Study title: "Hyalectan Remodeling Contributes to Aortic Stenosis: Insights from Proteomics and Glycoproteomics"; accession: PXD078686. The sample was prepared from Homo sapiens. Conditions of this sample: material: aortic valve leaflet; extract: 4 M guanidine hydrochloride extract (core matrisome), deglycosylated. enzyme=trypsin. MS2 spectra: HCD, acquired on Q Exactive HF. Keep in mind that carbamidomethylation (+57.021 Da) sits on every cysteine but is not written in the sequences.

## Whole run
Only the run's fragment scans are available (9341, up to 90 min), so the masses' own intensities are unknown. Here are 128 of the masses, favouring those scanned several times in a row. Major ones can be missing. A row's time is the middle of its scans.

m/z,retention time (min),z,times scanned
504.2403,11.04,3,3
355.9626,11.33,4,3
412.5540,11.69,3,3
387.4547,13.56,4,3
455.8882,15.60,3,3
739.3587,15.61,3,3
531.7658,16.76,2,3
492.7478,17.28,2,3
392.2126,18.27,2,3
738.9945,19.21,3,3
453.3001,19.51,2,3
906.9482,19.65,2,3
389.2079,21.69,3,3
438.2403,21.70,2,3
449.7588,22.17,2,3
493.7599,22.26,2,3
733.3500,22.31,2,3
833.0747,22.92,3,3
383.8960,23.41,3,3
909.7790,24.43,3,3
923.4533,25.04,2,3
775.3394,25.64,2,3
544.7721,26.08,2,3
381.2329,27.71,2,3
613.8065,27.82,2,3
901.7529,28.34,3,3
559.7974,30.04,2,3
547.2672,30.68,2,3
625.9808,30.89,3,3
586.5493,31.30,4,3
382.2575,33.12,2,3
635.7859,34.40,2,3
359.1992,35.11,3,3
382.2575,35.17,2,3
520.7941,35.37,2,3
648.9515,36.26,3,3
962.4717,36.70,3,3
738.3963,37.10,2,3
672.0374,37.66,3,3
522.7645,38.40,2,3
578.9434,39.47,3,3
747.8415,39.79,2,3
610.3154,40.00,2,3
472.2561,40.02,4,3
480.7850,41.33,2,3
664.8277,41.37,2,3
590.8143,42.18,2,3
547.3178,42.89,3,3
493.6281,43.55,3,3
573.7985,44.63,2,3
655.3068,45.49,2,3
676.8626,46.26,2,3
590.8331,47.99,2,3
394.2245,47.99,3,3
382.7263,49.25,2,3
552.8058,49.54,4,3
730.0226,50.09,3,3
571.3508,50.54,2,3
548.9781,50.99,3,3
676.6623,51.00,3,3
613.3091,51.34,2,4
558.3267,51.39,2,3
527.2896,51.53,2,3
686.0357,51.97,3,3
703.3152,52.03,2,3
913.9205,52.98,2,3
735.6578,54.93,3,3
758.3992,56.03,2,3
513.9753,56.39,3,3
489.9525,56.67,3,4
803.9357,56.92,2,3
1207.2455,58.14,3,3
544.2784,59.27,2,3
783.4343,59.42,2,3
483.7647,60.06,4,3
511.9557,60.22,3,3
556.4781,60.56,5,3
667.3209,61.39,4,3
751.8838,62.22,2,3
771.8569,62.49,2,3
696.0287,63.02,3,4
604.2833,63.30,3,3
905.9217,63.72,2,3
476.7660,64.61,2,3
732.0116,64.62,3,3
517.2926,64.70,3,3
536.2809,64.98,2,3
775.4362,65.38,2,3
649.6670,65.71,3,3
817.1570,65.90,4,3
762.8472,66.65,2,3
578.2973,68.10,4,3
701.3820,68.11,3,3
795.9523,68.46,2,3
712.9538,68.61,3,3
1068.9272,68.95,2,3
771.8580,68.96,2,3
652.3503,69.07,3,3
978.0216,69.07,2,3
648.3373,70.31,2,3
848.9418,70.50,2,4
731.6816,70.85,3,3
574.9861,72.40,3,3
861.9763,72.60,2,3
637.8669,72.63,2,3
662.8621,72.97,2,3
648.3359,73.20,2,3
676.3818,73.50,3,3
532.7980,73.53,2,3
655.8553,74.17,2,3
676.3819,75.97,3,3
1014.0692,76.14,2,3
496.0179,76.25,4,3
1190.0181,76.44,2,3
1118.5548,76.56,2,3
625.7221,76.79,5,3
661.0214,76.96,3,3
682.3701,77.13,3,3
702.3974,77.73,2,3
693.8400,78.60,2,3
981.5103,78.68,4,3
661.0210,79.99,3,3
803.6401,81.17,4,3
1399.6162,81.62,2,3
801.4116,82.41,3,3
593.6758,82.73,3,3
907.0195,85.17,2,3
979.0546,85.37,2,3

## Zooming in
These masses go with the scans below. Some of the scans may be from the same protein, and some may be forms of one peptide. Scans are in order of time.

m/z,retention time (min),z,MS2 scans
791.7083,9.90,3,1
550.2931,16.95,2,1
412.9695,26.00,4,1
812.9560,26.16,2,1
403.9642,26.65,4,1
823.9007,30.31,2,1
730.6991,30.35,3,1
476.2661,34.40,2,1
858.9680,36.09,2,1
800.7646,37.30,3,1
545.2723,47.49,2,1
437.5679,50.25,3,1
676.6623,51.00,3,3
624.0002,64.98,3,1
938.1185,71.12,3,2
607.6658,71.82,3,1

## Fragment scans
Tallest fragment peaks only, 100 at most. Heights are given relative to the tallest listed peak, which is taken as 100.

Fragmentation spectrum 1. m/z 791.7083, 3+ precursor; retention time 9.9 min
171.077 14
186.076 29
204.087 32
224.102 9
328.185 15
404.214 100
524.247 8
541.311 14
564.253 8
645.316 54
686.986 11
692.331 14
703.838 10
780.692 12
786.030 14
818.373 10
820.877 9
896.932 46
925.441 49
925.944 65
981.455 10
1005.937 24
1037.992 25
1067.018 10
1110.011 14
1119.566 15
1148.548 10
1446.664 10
Fragment assignments:
404.21 → y4
645.32 → y7
896.93 → y20^2+
925.44 → y21^2+
1037.99 → y23^2+
1110.01 → y25^2+
524.25 → b6
224.10 → b3-H2O
786.03 → precursor-NH3^3+
171.08 → internal GP(ox)
925.94 → y21^2+ 13C
ID: GPSGPQGP(ox)GGPPGPKGNSGEP(ox)GAP(ox)GSK (prob. 0.15); else GPSGPQGPGGPP(ox)GPKGNSGEP(ox)GAP(ox)GSK (prob. 0.15)
The fragments leave the site open.
From: Collagen alpha-1(I) chain (COL1A1, P02452), if the peptide is right

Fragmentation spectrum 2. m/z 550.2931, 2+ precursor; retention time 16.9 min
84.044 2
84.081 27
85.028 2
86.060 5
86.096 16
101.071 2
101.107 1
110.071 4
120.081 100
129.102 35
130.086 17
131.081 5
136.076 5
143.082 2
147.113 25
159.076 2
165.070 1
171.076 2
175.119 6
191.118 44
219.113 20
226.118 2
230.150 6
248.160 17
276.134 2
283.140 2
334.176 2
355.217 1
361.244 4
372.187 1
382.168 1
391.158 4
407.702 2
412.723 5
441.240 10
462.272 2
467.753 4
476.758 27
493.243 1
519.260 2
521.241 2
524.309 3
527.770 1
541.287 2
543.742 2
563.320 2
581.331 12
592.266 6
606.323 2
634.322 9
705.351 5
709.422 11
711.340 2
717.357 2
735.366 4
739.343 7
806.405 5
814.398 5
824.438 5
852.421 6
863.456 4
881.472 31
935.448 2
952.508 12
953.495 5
Fragment assignments:
147.11 → y1
248.16 → y2
361.24 → y3
524.31 → y4
581.33 → y5
709.42 → y6
355.22 → y6^2+
412.72 → y7^2+
881.47 → y8
441.24 → y8^2+
952.51 → y9
476.76 → y9^2+
219.11 → b2
276.13 → b3
391.16 → b4
519.26 → b5
739.34 → b7
852.42 → b8
129.10 → y1-H2O
130.09 → y1-NH3
230.15 → y2-H2O
563.32 → y5-H2O
863.46 → y8-H2O
467.75 → y9-H2O^2+
935.45 → b9-H2O
191.12 → a2
711.34 → a7
541.29 → precursor-H2O^2+
334.18 → internal GYL
372.19 → internal AGDK
462.27 → internal KGYL
84.08 → K-NH3 immonium
86.10 → L/I immonium
101.11 → K immonium
120.08 → F immonium
136.08 → Y immonium
ID: FAGDKGYLTK (prob. 0.99)
From: Protein S100-A10 (S100A10, P60903)

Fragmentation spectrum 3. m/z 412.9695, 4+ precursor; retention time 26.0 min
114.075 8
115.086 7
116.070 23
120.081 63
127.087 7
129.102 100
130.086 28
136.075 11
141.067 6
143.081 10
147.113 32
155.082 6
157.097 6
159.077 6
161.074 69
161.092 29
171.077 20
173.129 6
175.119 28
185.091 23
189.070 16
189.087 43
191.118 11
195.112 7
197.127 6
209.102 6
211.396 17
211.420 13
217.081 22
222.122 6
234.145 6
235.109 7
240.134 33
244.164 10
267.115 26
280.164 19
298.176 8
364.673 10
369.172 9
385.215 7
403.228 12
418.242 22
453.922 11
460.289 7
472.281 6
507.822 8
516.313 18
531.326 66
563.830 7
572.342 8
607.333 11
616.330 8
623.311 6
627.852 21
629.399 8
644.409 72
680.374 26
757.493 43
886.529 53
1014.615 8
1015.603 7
Fragment assignments:
147.11 → y1
418.24 → y3
531.33 → y4
644.41 → y5
757.49 → y6
886.53 → y7
507.82 → y8^2+
572.34 → y9^2+
680.37 → y11^2+
453.92 → y11^3+
189.07 → b2
129.10 → y1-H2O
130.09 → y1-NH3
563.83 → y9-NH3^2+
627.85 → y10-H2O^2+
161.07 → a2
161.09 → internal TS-CO
171.08 → internal TS-H2O
189.09 → internal TS
217.08 → internal SE
ID: GMTSEEKEILIRDK (prob. 0.99)
From: Periostin (POSTN, Q15063)

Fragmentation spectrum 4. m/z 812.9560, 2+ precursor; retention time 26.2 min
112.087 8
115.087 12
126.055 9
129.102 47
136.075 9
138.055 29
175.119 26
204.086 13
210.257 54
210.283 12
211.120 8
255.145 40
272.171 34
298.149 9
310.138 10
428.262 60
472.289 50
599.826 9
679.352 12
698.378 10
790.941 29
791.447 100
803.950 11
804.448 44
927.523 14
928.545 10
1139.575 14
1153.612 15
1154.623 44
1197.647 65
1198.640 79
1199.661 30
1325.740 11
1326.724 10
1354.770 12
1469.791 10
Fragment assignments:
175.12 → y1
272.17 → y2
472.29 → y4
698.38 → y6
1197.65 → y11
428.26 → b4
927.52 → b9
1153.61 → b11
255.15 → y2-NH3
803.95 → precursor-H2O^2+
804.45 → precursor-NH3^2+
112.09 → R-NH3 immonium
1198.64 → y11 13C
ID: ISARPTTVTPETVPR (prob. 0.90)
From: Target of Nesh-SH3 (ABI3BP, Q7Z7G0)

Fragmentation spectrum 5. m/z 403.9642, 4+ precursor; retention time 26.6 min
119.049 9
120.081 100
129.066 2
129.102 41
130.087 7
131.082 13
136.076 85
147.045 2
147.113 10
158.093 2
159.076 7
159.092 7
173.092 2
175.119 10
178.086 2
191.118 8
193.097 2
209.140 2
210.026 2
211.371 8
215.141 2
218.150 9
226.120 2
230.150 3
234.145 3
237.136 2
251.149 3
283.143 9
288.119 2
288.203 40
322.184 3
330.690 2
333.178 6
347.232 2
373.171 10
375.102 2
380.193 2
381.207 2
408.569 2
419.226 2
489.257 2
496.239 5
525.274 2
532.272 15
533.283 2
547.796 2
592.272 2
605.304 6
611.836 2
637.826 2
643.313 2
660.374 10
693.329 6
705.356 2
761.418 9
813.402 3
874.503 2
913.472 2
Compared with scan 2, this peptide measures about 513.26 Da heavier. Shifted by that mass, divided by the ion's charge: that scan's y1 to 660.37 (y5 here), y2 to 761.42 (y6 here), y3 to 874.50 (y7 here), y6^2+ to 611.84 (y10^2+ here).
Fragment assignments:
175.12 → y1
288.20 → y2
532.27 → y4
660.37 → y5
330.69 → y5^2+
761.42 → y6
381.21 → y6^2+
874.50 → y7
547.80 → y9^2+
611.84 → y10^2+
489.26 → y13^3+
158.09 → y1-NH3
191.12 → a2
129.07 → internal AG
215.14 → internal LT
230.15 → internal TK
373.17 → internal KED
120.08 → F immonium
136.08 → Y immonium
ID: FAGDKGYLTKEDLR (prob. 0.99)
From: Protein S100-A10 (S100A10, P60903)

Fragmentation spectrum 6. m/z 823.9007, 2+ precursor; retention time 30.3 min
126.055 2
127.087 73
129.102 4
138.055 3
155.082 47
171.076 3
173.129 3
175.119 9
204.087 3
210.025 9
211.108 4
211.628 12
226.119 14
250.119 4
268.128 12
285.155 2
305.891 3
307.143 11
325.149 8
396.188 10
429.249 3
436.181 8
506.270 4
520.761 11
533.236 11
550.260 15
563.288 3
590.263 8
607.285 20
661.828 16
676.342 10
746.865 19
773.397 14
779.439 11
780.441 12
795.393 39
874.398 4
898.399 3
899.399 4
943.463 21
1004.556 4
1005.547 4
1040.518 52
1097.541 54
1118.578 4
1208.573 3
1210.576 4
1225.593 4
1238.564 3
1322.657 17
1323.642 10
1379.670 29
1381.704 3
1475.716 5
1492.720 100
Fragment assignments: no assignments
ID: none found

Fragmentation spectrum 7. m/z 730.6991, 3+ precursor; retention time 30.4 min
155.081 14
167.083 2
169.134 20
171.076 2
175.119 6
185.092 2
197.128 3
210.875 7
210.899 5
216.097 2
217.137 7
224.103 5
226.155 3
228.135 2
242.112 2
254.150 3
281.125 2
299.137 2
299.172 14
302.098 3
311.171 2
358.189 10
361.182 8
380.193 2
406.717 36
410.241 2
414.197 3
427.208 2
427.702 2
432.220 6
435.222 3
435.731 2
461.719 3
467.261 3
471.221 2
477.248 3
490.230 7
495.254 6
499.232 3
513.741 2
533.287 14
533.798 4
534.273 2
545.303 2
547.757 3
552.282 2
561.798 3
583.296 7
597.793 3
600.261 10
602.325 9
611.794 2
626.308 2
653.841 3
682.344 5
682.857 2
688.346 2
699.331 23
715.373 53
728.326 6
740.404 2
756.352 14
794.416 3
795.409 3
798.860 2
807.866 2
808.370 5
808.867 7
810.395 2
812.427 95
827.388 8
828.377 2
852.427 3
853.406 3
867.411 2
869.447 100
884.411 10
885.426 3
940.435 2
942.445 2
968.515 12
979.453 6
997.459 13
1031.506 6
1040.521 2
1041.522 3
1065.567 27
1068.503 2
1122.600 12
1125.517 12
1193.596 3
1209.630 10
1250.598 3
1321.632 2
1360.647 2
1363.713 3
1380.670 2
Fragment assignments:
175.12 → y1
361.18 → y3
432.22 → y4
545.30 → y5
602.33 → y6
715.37 → y7
358.19 → y7^2+
812.43 → y8
406.72 → y8^2+
869.45 → y9
435.22 → y9^2+
968.52 → y10
1065.57 → y11
533.29 → y11^2+
1122.60 → y12
561.80 → y12^2+
1209.63 → y13
653.84 → y14^2+
682.34 → y15^2+
1031.51 → y22^2+
242.11 → b3
299.14 → b4
728.33 → b8
827.39 → b9
414.20 → b9^2+
884.41 → b10
1068.50 → b12
1125.52 → b13
611.79 → b14^2+
1321.63 → b15
794.42 → y8-H2O
795.41 → y8-NH3
852.43 → y9-NH3
224.10 → b3-H2O
281.13 → b4-H2O
1360.65 → b16-H2O
155.08 → internal GP
169.13 → internal PV-CO
171.08 → internal P(ox)G
185.09 → internal AP(ox)
197.13 → internal PV
254.15 → internal VGP
299.17 → internal P(ox)GK
302.10 → internal DGE
311.17 → internal GPVG
471.22 → internal P(ox)GKDG
495.25 → internal PSGPVG
600.26 → internal P(ox)GKDGE
ID: GAP(ox)GKDGEVGPSGPVGPP(ox)GLAGER (prob. 0.90)
From: Collagen alpha-2(V) chain (COL5A2, P05997)

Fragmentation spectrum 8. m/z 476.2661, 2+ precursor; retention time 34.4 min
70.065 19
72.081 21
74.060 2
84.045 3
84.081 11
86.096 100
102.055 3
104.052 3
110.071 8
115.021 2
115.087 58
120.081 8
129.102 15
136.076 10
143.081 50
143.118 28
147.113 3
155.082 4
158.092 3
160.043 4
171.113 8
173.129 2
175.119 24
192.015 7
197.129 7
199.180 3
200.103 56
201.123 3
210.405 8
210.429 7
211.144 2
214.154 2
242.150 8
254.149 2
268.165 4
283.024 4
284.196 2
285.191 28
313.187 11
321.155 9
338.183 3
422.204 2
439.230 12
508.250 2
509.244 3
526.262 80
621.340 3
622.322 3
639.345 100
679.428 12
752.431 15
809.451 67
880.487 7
Fragment assignments:
175.12 → y1
338.18 → y2
439.23 → y3
526.26 → y4
639.35 → y5
752.43 → y6
809.45 → y7
880.49 → y8
143.08 → b2
200.10 → b3
313.19 → b4
158.09 → y1-NH3
321.16 → y2-NH3
422.20 → y3-NH3
508.25 → y4-H2O
621.34 → y5-H2O
622.32 → y5-NH3
115.09 → a2
285.19 → a4
143.12 → internal GL-CO
171.11 → internal GL
173.13 → internal LS-CO
201.12 → internal LS
242.15 → internal AGL
284.20 → internal GLL
74.06 → T immonium
86.10 → L/I immonium
136.08 → Y immonium
ID: AAGLLSTYR (prob. 0.99)
From: Collagen alpha-1(XV) chain (COL15A1, P39059)

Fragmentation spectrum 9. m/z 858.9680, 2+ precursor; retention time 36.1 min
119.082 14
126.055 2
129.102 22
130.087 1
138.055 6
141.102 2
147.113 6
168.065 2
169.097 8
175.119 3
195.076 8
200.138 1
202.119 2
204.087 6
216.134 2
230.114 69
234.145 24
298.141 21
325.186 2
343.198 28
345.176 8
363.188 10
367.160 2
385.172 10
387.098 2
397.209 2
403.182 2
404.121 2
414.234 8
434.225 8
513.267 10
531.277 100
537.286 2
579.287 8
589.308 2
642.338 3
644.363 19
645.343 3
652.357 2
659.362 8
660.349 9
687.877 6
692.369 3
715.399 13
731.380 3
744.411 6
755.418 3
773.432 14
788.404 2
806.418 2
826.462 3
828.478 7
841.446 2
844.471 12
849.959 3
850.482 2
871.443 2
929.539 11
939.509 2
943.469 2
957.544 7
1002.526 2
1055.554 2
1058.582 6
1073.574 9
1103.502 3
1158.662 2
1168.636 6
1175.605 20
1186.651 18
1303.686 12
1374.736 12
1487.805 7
Fragment assignments:
147.11 → y1
234.15 → y2
363.19 → y3
434.23 → y4
531.28 → y5
644.36 → y6
715.40 → y7
828.48 → y8
929.54 → y9
1058.58 → y10
230.11 → b2
343.20 → b3
414.23 → b4
129.10 → y1-H2O
130.09 → y1-NH3
216.13 → y2-H2O
345.18 → y3-H2O
513.27 → y5-H2O
325.19 → b3-H2O
397.21 → b4-NH3
202.12 → a2
141.10 → internal PA-CO
169.10 → internal PA
200.14 → internal AK
298.14 → internal PAE
385.17 → internal PAES
ID: TQLAKN(deam)ETLALPAESK via the M+2 peak (prob. 0.85); else TQLAKNETLALPAESK via the M+3 peak (prob. 0.05)
Deamidation and a 13C precursor both add about 1 Da.
From: Target of Nesh-SH3 (ABI3BP, Q7Z7G0)

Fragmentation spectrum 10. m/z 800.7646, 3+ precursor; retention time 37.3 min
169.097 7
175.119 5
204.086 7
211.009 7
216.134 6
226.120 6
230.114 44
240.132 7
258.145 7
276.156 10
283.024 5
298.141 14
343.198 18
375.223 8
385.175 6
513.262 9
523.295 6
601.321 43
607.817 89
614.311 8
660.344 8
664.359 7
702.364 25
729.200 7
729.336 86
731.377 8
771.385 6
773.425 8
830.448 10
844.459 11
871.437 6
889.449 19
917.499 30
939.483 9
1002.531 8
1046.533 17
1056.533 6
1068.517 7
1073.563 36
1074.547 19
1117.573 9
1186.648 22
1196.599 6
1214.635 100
Fragment assignments:
276.16 → y2
375.22 → y3
601.32 → y5
702.36 → y6
917.50 → y8
1046.53 → y9
1117.57 → y10
1214.64 → y11
607.82 → y11^2+
664.36 → y12^2+
230.11 → b2
343.20 → b3
258.15 → y2-H2O
169.10 → internal PA
216.13 → internal SK
298.14 → internal PAE
614.31 → internal PAESKT
ID: TQLAKN(deam)ETLALPAESKTPEVEK via the M+2 peak (prob. 0.70); else TQLAKNETLALPAESKTPEVEK via the M+3 peak (prob. 0.15)
Deamidation and a 13C precursor both add about 1 Da.
From: Target of Nesh-SH3 (ABI3BP, Q7Z7G0)

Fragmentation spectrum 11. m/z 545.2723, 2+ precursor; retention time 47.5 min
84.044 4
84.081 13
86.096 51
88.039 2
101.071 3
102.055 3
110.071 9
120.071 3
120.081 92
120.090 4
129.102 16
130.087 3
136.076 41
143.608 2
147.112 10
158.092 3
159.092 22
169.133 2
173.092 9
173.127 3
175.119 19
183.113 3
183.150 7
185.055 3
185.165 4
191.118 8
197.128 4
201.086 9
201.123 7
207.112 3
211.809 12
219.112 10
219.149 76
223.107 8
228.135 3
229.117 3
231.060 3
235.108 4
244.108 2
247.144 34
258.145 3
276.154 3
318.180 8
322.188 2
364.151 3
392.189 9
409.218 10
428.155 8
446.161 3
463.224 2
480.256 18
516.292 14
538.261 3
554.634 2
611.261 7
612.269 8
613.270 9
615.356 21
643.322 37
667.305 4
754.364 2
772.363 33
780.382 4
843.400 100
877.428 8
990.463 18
Fragment assignments:
175.12 → y1
322.19 → y2
409.22 → y3
480.26 → y4
643.32 → y5
772.36 → y6
843.40 → y7
990.46 → y8
247.14 → b2
318.18 → b3
158.09 → y1-NH3
392.19 → y3-NH3
219.15 → a2
173.09 → internal AE-CO
191.12 → internal FA-CO
201.09 → internal AE
207.11 → internal YA-CO
219.11 → internal FA
235.11 → internal YA
364.15 → internal AEY
84.04 → E-H2O immonium
102.06 → E immonium
120.08 → F immonium
136.08 → Y immonium
ID: VFAEYASFR (prob. 0.99)
From: Angiopoietin-related protein 2 (ANGPTL2, Q9UKU9)

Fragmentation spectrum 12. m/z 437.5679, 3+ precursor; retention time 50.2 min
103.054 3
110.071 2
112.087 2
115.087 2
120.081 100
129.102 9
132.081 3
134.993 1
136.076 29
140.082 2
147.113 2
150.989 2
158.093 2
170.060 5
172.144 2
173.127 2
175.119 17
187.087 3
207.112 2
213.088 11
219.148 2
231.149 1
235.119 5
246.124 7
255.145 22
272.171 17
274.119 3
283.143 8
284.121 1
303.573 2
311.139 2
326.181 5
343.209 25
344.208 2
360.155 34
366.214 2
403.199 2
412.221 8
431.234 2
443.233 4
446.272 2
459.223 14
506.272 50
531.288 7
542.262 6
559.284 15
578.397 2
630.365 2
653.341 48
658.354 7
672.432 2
Fragment assignments:
175.12 → y1
272.17 → y2
343.21 → y3
506.27 → y4
653.34 → y5
412.22 → b4
559.28 → b5
658.35 → b6
158.09 → y1-NH3
255.15 → y2-NH3
326.18 → y3-NH3
542.26 → b5-NH3
172.14 → a2
630.37 → a6
213.09 → internal PD
283.14 → internal FY-CO
284.12 → internal APD
311.14 → internal FY
360.16 → internal PDF
459.22 → internal PDFV
112.09 → R-NH3 immonium
120.08 → F immonium
136.08 → Y immonium
ID: KAPDFVFYAPR (prob. 0.99)
From: Moesin (MSN, P26038) (or a close relative)

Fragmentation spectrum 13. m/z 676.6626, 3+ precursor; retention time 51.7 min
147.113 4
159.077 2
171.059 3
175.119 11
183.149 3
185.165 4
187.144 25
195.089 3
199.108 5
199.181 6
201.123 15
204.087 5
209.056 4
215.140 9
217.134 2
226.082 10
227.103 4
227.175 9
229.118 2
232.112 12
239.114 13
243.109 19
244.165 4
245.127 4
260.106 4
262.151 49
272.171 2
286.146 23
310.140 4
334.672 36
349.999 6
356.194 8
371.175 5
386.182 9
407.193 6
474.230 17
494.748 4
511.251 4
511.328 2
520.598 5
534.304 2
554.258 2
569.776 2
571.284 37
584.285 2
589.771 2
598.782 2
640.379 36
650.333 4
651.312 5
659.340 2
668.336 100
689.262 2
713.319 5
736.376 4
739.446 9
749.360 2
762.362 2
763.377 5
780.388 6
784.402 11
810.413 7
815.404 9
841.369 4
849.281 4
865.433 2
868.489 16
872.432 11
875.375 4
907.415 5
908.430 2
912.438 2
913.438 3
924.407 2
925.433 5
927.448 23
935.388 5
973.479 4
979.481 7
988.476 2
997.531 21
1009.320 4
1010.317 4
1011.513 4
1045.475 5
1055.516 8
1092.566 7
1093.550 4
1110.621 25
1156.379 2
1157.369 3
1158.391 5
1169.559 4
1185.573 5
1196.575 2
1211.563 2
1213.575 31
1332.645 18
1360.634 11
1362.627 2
Fragment assignments:
175.12 → y1
310.14 → y5^2+
474.23 → y8^2+
1360.63 → y11
762.36 → y12^2+
229.12 → b2
668.34 → b5
927.45 → b15^2+
286.15 → y2-H2O
201.12 → a2
534.30 → internal YLTR
ID: LDYLYHYLTRAEDAER (prob. 0.30)
From: Tetratricopeptide repeat protein 29 (TTC29, Q8NA56), if the peptide is right

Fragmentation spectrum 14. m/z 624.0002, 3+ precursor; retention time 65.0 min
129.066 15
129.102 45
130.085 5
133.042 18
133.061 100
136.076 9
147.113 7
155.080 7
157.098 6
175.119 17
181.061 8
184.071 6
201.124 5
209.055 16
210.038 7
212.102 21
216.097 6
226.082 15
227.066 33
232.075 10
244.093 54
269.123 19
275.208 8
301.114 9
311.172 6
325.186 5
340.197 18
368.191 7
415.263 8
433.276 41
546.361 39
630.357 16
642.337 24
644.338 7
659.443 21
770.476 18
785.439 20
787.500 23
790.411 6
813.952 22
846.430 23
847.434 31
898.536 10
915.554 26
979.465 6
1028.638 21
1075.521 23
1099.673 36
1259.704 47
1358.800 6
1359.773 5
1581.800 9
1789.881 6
Fragment assignments:
147.11 → y1
275.21 → y2
433.28 → y4
546.36 → y5
659.44 → y6
787.50 → y7
915.55 → y8
1028.64 → y9
1099.67 → y10
1259.70 → y11
630.36 → y11^2+
785.44 → y14^2+
813.95 → y15^2+
244.09 → b2
301.11 → b3
129.10 → y1-H2O
130.09 → y1-NH3
415.26 → y4-H2O
770.48 → y7-NH3
898.54 → y8-NH3
226.08 → b2-H2O
227.07 → b2-NH3
216.10 → a2
155.08 → internal GP
212.10 → internal PN
232.08 → internal CA
269.12 → internal GPN
311.17 → internal PNV
368.19 → internal GPNV
133.04 → C(cam) immonium
ID: DQGPNVCALQQILGTKK (prob. 0.99)
From: Periostin (POSTN, Q15063)

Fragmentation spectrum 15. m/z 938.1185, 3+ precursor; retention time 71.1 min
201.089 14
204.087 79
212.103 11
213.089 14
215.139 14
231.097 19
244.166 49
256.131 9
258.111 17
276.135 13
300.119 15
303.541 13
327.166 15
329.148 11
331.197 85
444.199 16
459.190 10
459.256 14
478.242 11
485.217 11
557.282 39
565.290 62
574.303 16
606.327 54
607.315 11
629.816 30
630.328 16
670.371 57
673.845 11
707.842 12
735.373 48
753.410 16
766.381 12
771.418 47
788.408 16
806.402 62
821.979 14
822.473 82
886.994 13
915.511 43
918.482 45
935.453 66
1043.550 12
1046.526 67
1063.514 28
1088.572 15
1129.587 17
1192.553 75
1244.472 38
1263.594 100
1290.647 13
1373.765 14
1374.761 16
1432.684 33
Fragment assignments: no assignments
ID: unidentified

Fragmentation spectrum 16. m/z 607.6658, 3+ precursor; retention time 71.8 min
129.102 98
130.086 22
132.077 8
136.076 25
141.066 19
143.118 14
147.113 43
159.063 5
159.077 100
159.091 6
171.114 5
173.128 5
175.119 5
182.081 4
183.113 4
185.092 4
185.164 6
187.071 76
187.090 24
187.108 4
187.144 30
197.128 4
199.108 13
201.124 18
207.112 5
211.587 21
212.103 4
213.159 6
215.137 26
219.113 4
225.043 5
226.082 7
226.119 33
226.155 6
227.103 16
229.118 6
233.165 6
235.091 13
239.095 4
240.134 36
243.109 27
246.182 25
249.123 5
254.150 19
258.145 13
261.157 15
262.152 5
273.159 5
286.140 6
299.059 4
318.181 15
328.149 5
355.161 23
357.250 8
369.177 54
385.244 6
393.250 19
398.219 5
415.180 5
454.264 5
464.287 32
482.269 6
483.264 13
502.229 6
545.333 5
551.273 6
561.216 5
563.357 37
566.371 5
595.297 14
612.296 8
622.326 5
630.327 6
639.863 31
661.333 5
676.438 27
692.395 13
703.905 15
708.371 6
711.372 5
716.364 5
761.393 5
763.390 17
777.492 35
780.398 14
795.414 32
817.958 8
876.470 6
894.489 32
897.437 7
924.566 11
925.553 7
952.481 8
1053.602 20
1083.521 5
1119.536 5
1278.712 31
Fragment assignments:
147.11 → y1
246.18 → y2
393.25 → y3
197.13 → y3^2+
464.29 → y4
563.36 → y5
676.44 → y6
777.49 → y7
924.57 → y8
1053.60 → y9
1278.71 → y11
639.86 → y11^2+
703.91 → y12^2+
817.96 → y14^2+
187.07 → b2
286.14 → b3
415.18 → b4
897.44 → b8
129.10 → y1-H2O
130.09 → y1-NH3
454.26 → y8-NH3^2+
622.33 → b6-H2O
159.08 → a2
258.15 → a3
318.18 → internal VAF
355.16 → internal PQE
385.24 → internal TIVA
502.23 → internal PQEF
716.36 → internal PQEFTI
ID: DAVEKPQEFTIVAFVK (prob. 0.99)
From: Apolipoprotein B-100 (APOB, P04114)
Probable co-eluting peptide: MMEMFGLVEK (2+), giving y5 545.33, y6 692.40, y8 952.48, y9 1083.52

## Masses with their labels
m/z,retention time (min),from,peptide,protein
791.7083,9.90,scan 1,GPSGPQGP(ox)GGPPGPKGNSGEP(ox)GAP(ox)GSK (only a guess),"COL1A1, if the peptide is right"
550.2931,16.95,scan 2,FAGDKGYLTK,S100A10
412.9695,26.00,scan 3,GMTSEEKEILIRDK,POSTN
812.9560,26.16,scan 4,ISARPTTVTPETVPR,ABI3BP
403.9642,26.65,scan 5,FAGDKGYLTKEDLR,S100A10
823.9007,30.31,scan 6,unknown,-
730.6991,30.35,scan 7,GAP(ox)GKDGEVGPSGPVGPP(ox)GLAGER,COL5A2
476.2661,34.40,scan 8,AAGLLSTYR,COL15A1
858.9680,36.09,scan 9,TQLAKN(deam)ETLALPAESK via the M+2 peak,ABI3BP
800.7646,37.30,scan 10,TQLAKN(deam)ETLALPAESKTPEVEK via the M+2 peak (uncertain),ABI3BP
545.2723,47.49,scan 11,VFAEYASFR,ANGPTL2
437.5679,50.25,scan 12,KAPDFVFYAPR,MSN (or a close relative)
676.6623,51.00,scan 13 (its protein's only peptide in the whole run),LDYLYHYLTRAEDAER (only a guess),"TTC29, if the peptide is right (rests on one peptide)"
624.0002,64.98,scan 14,DQGPNVCALQQILGTKK,POSTN
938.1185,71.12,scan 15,unknown,-
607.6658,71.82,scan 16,DAVEKPQEFTIVAFVK,APOB

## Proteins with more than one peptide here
- Scans 2 and 5: 2 peptides of Protein S100-A10 (S100A10, P60903). These scans cover residues 19-32 of its 97 residues.
- Scans 3 and 14: 2 peptides of Periostin (POSTN, Q15063). These scans cover residues 38-54 and 543-556 of its 836 residues.
- Scans 4, 9 and 10: 3 peptides of Target of Nesh-SH3 (ABI3BP, Q7Z7G0). These scans cover residues 301-337 of its 1068 residues.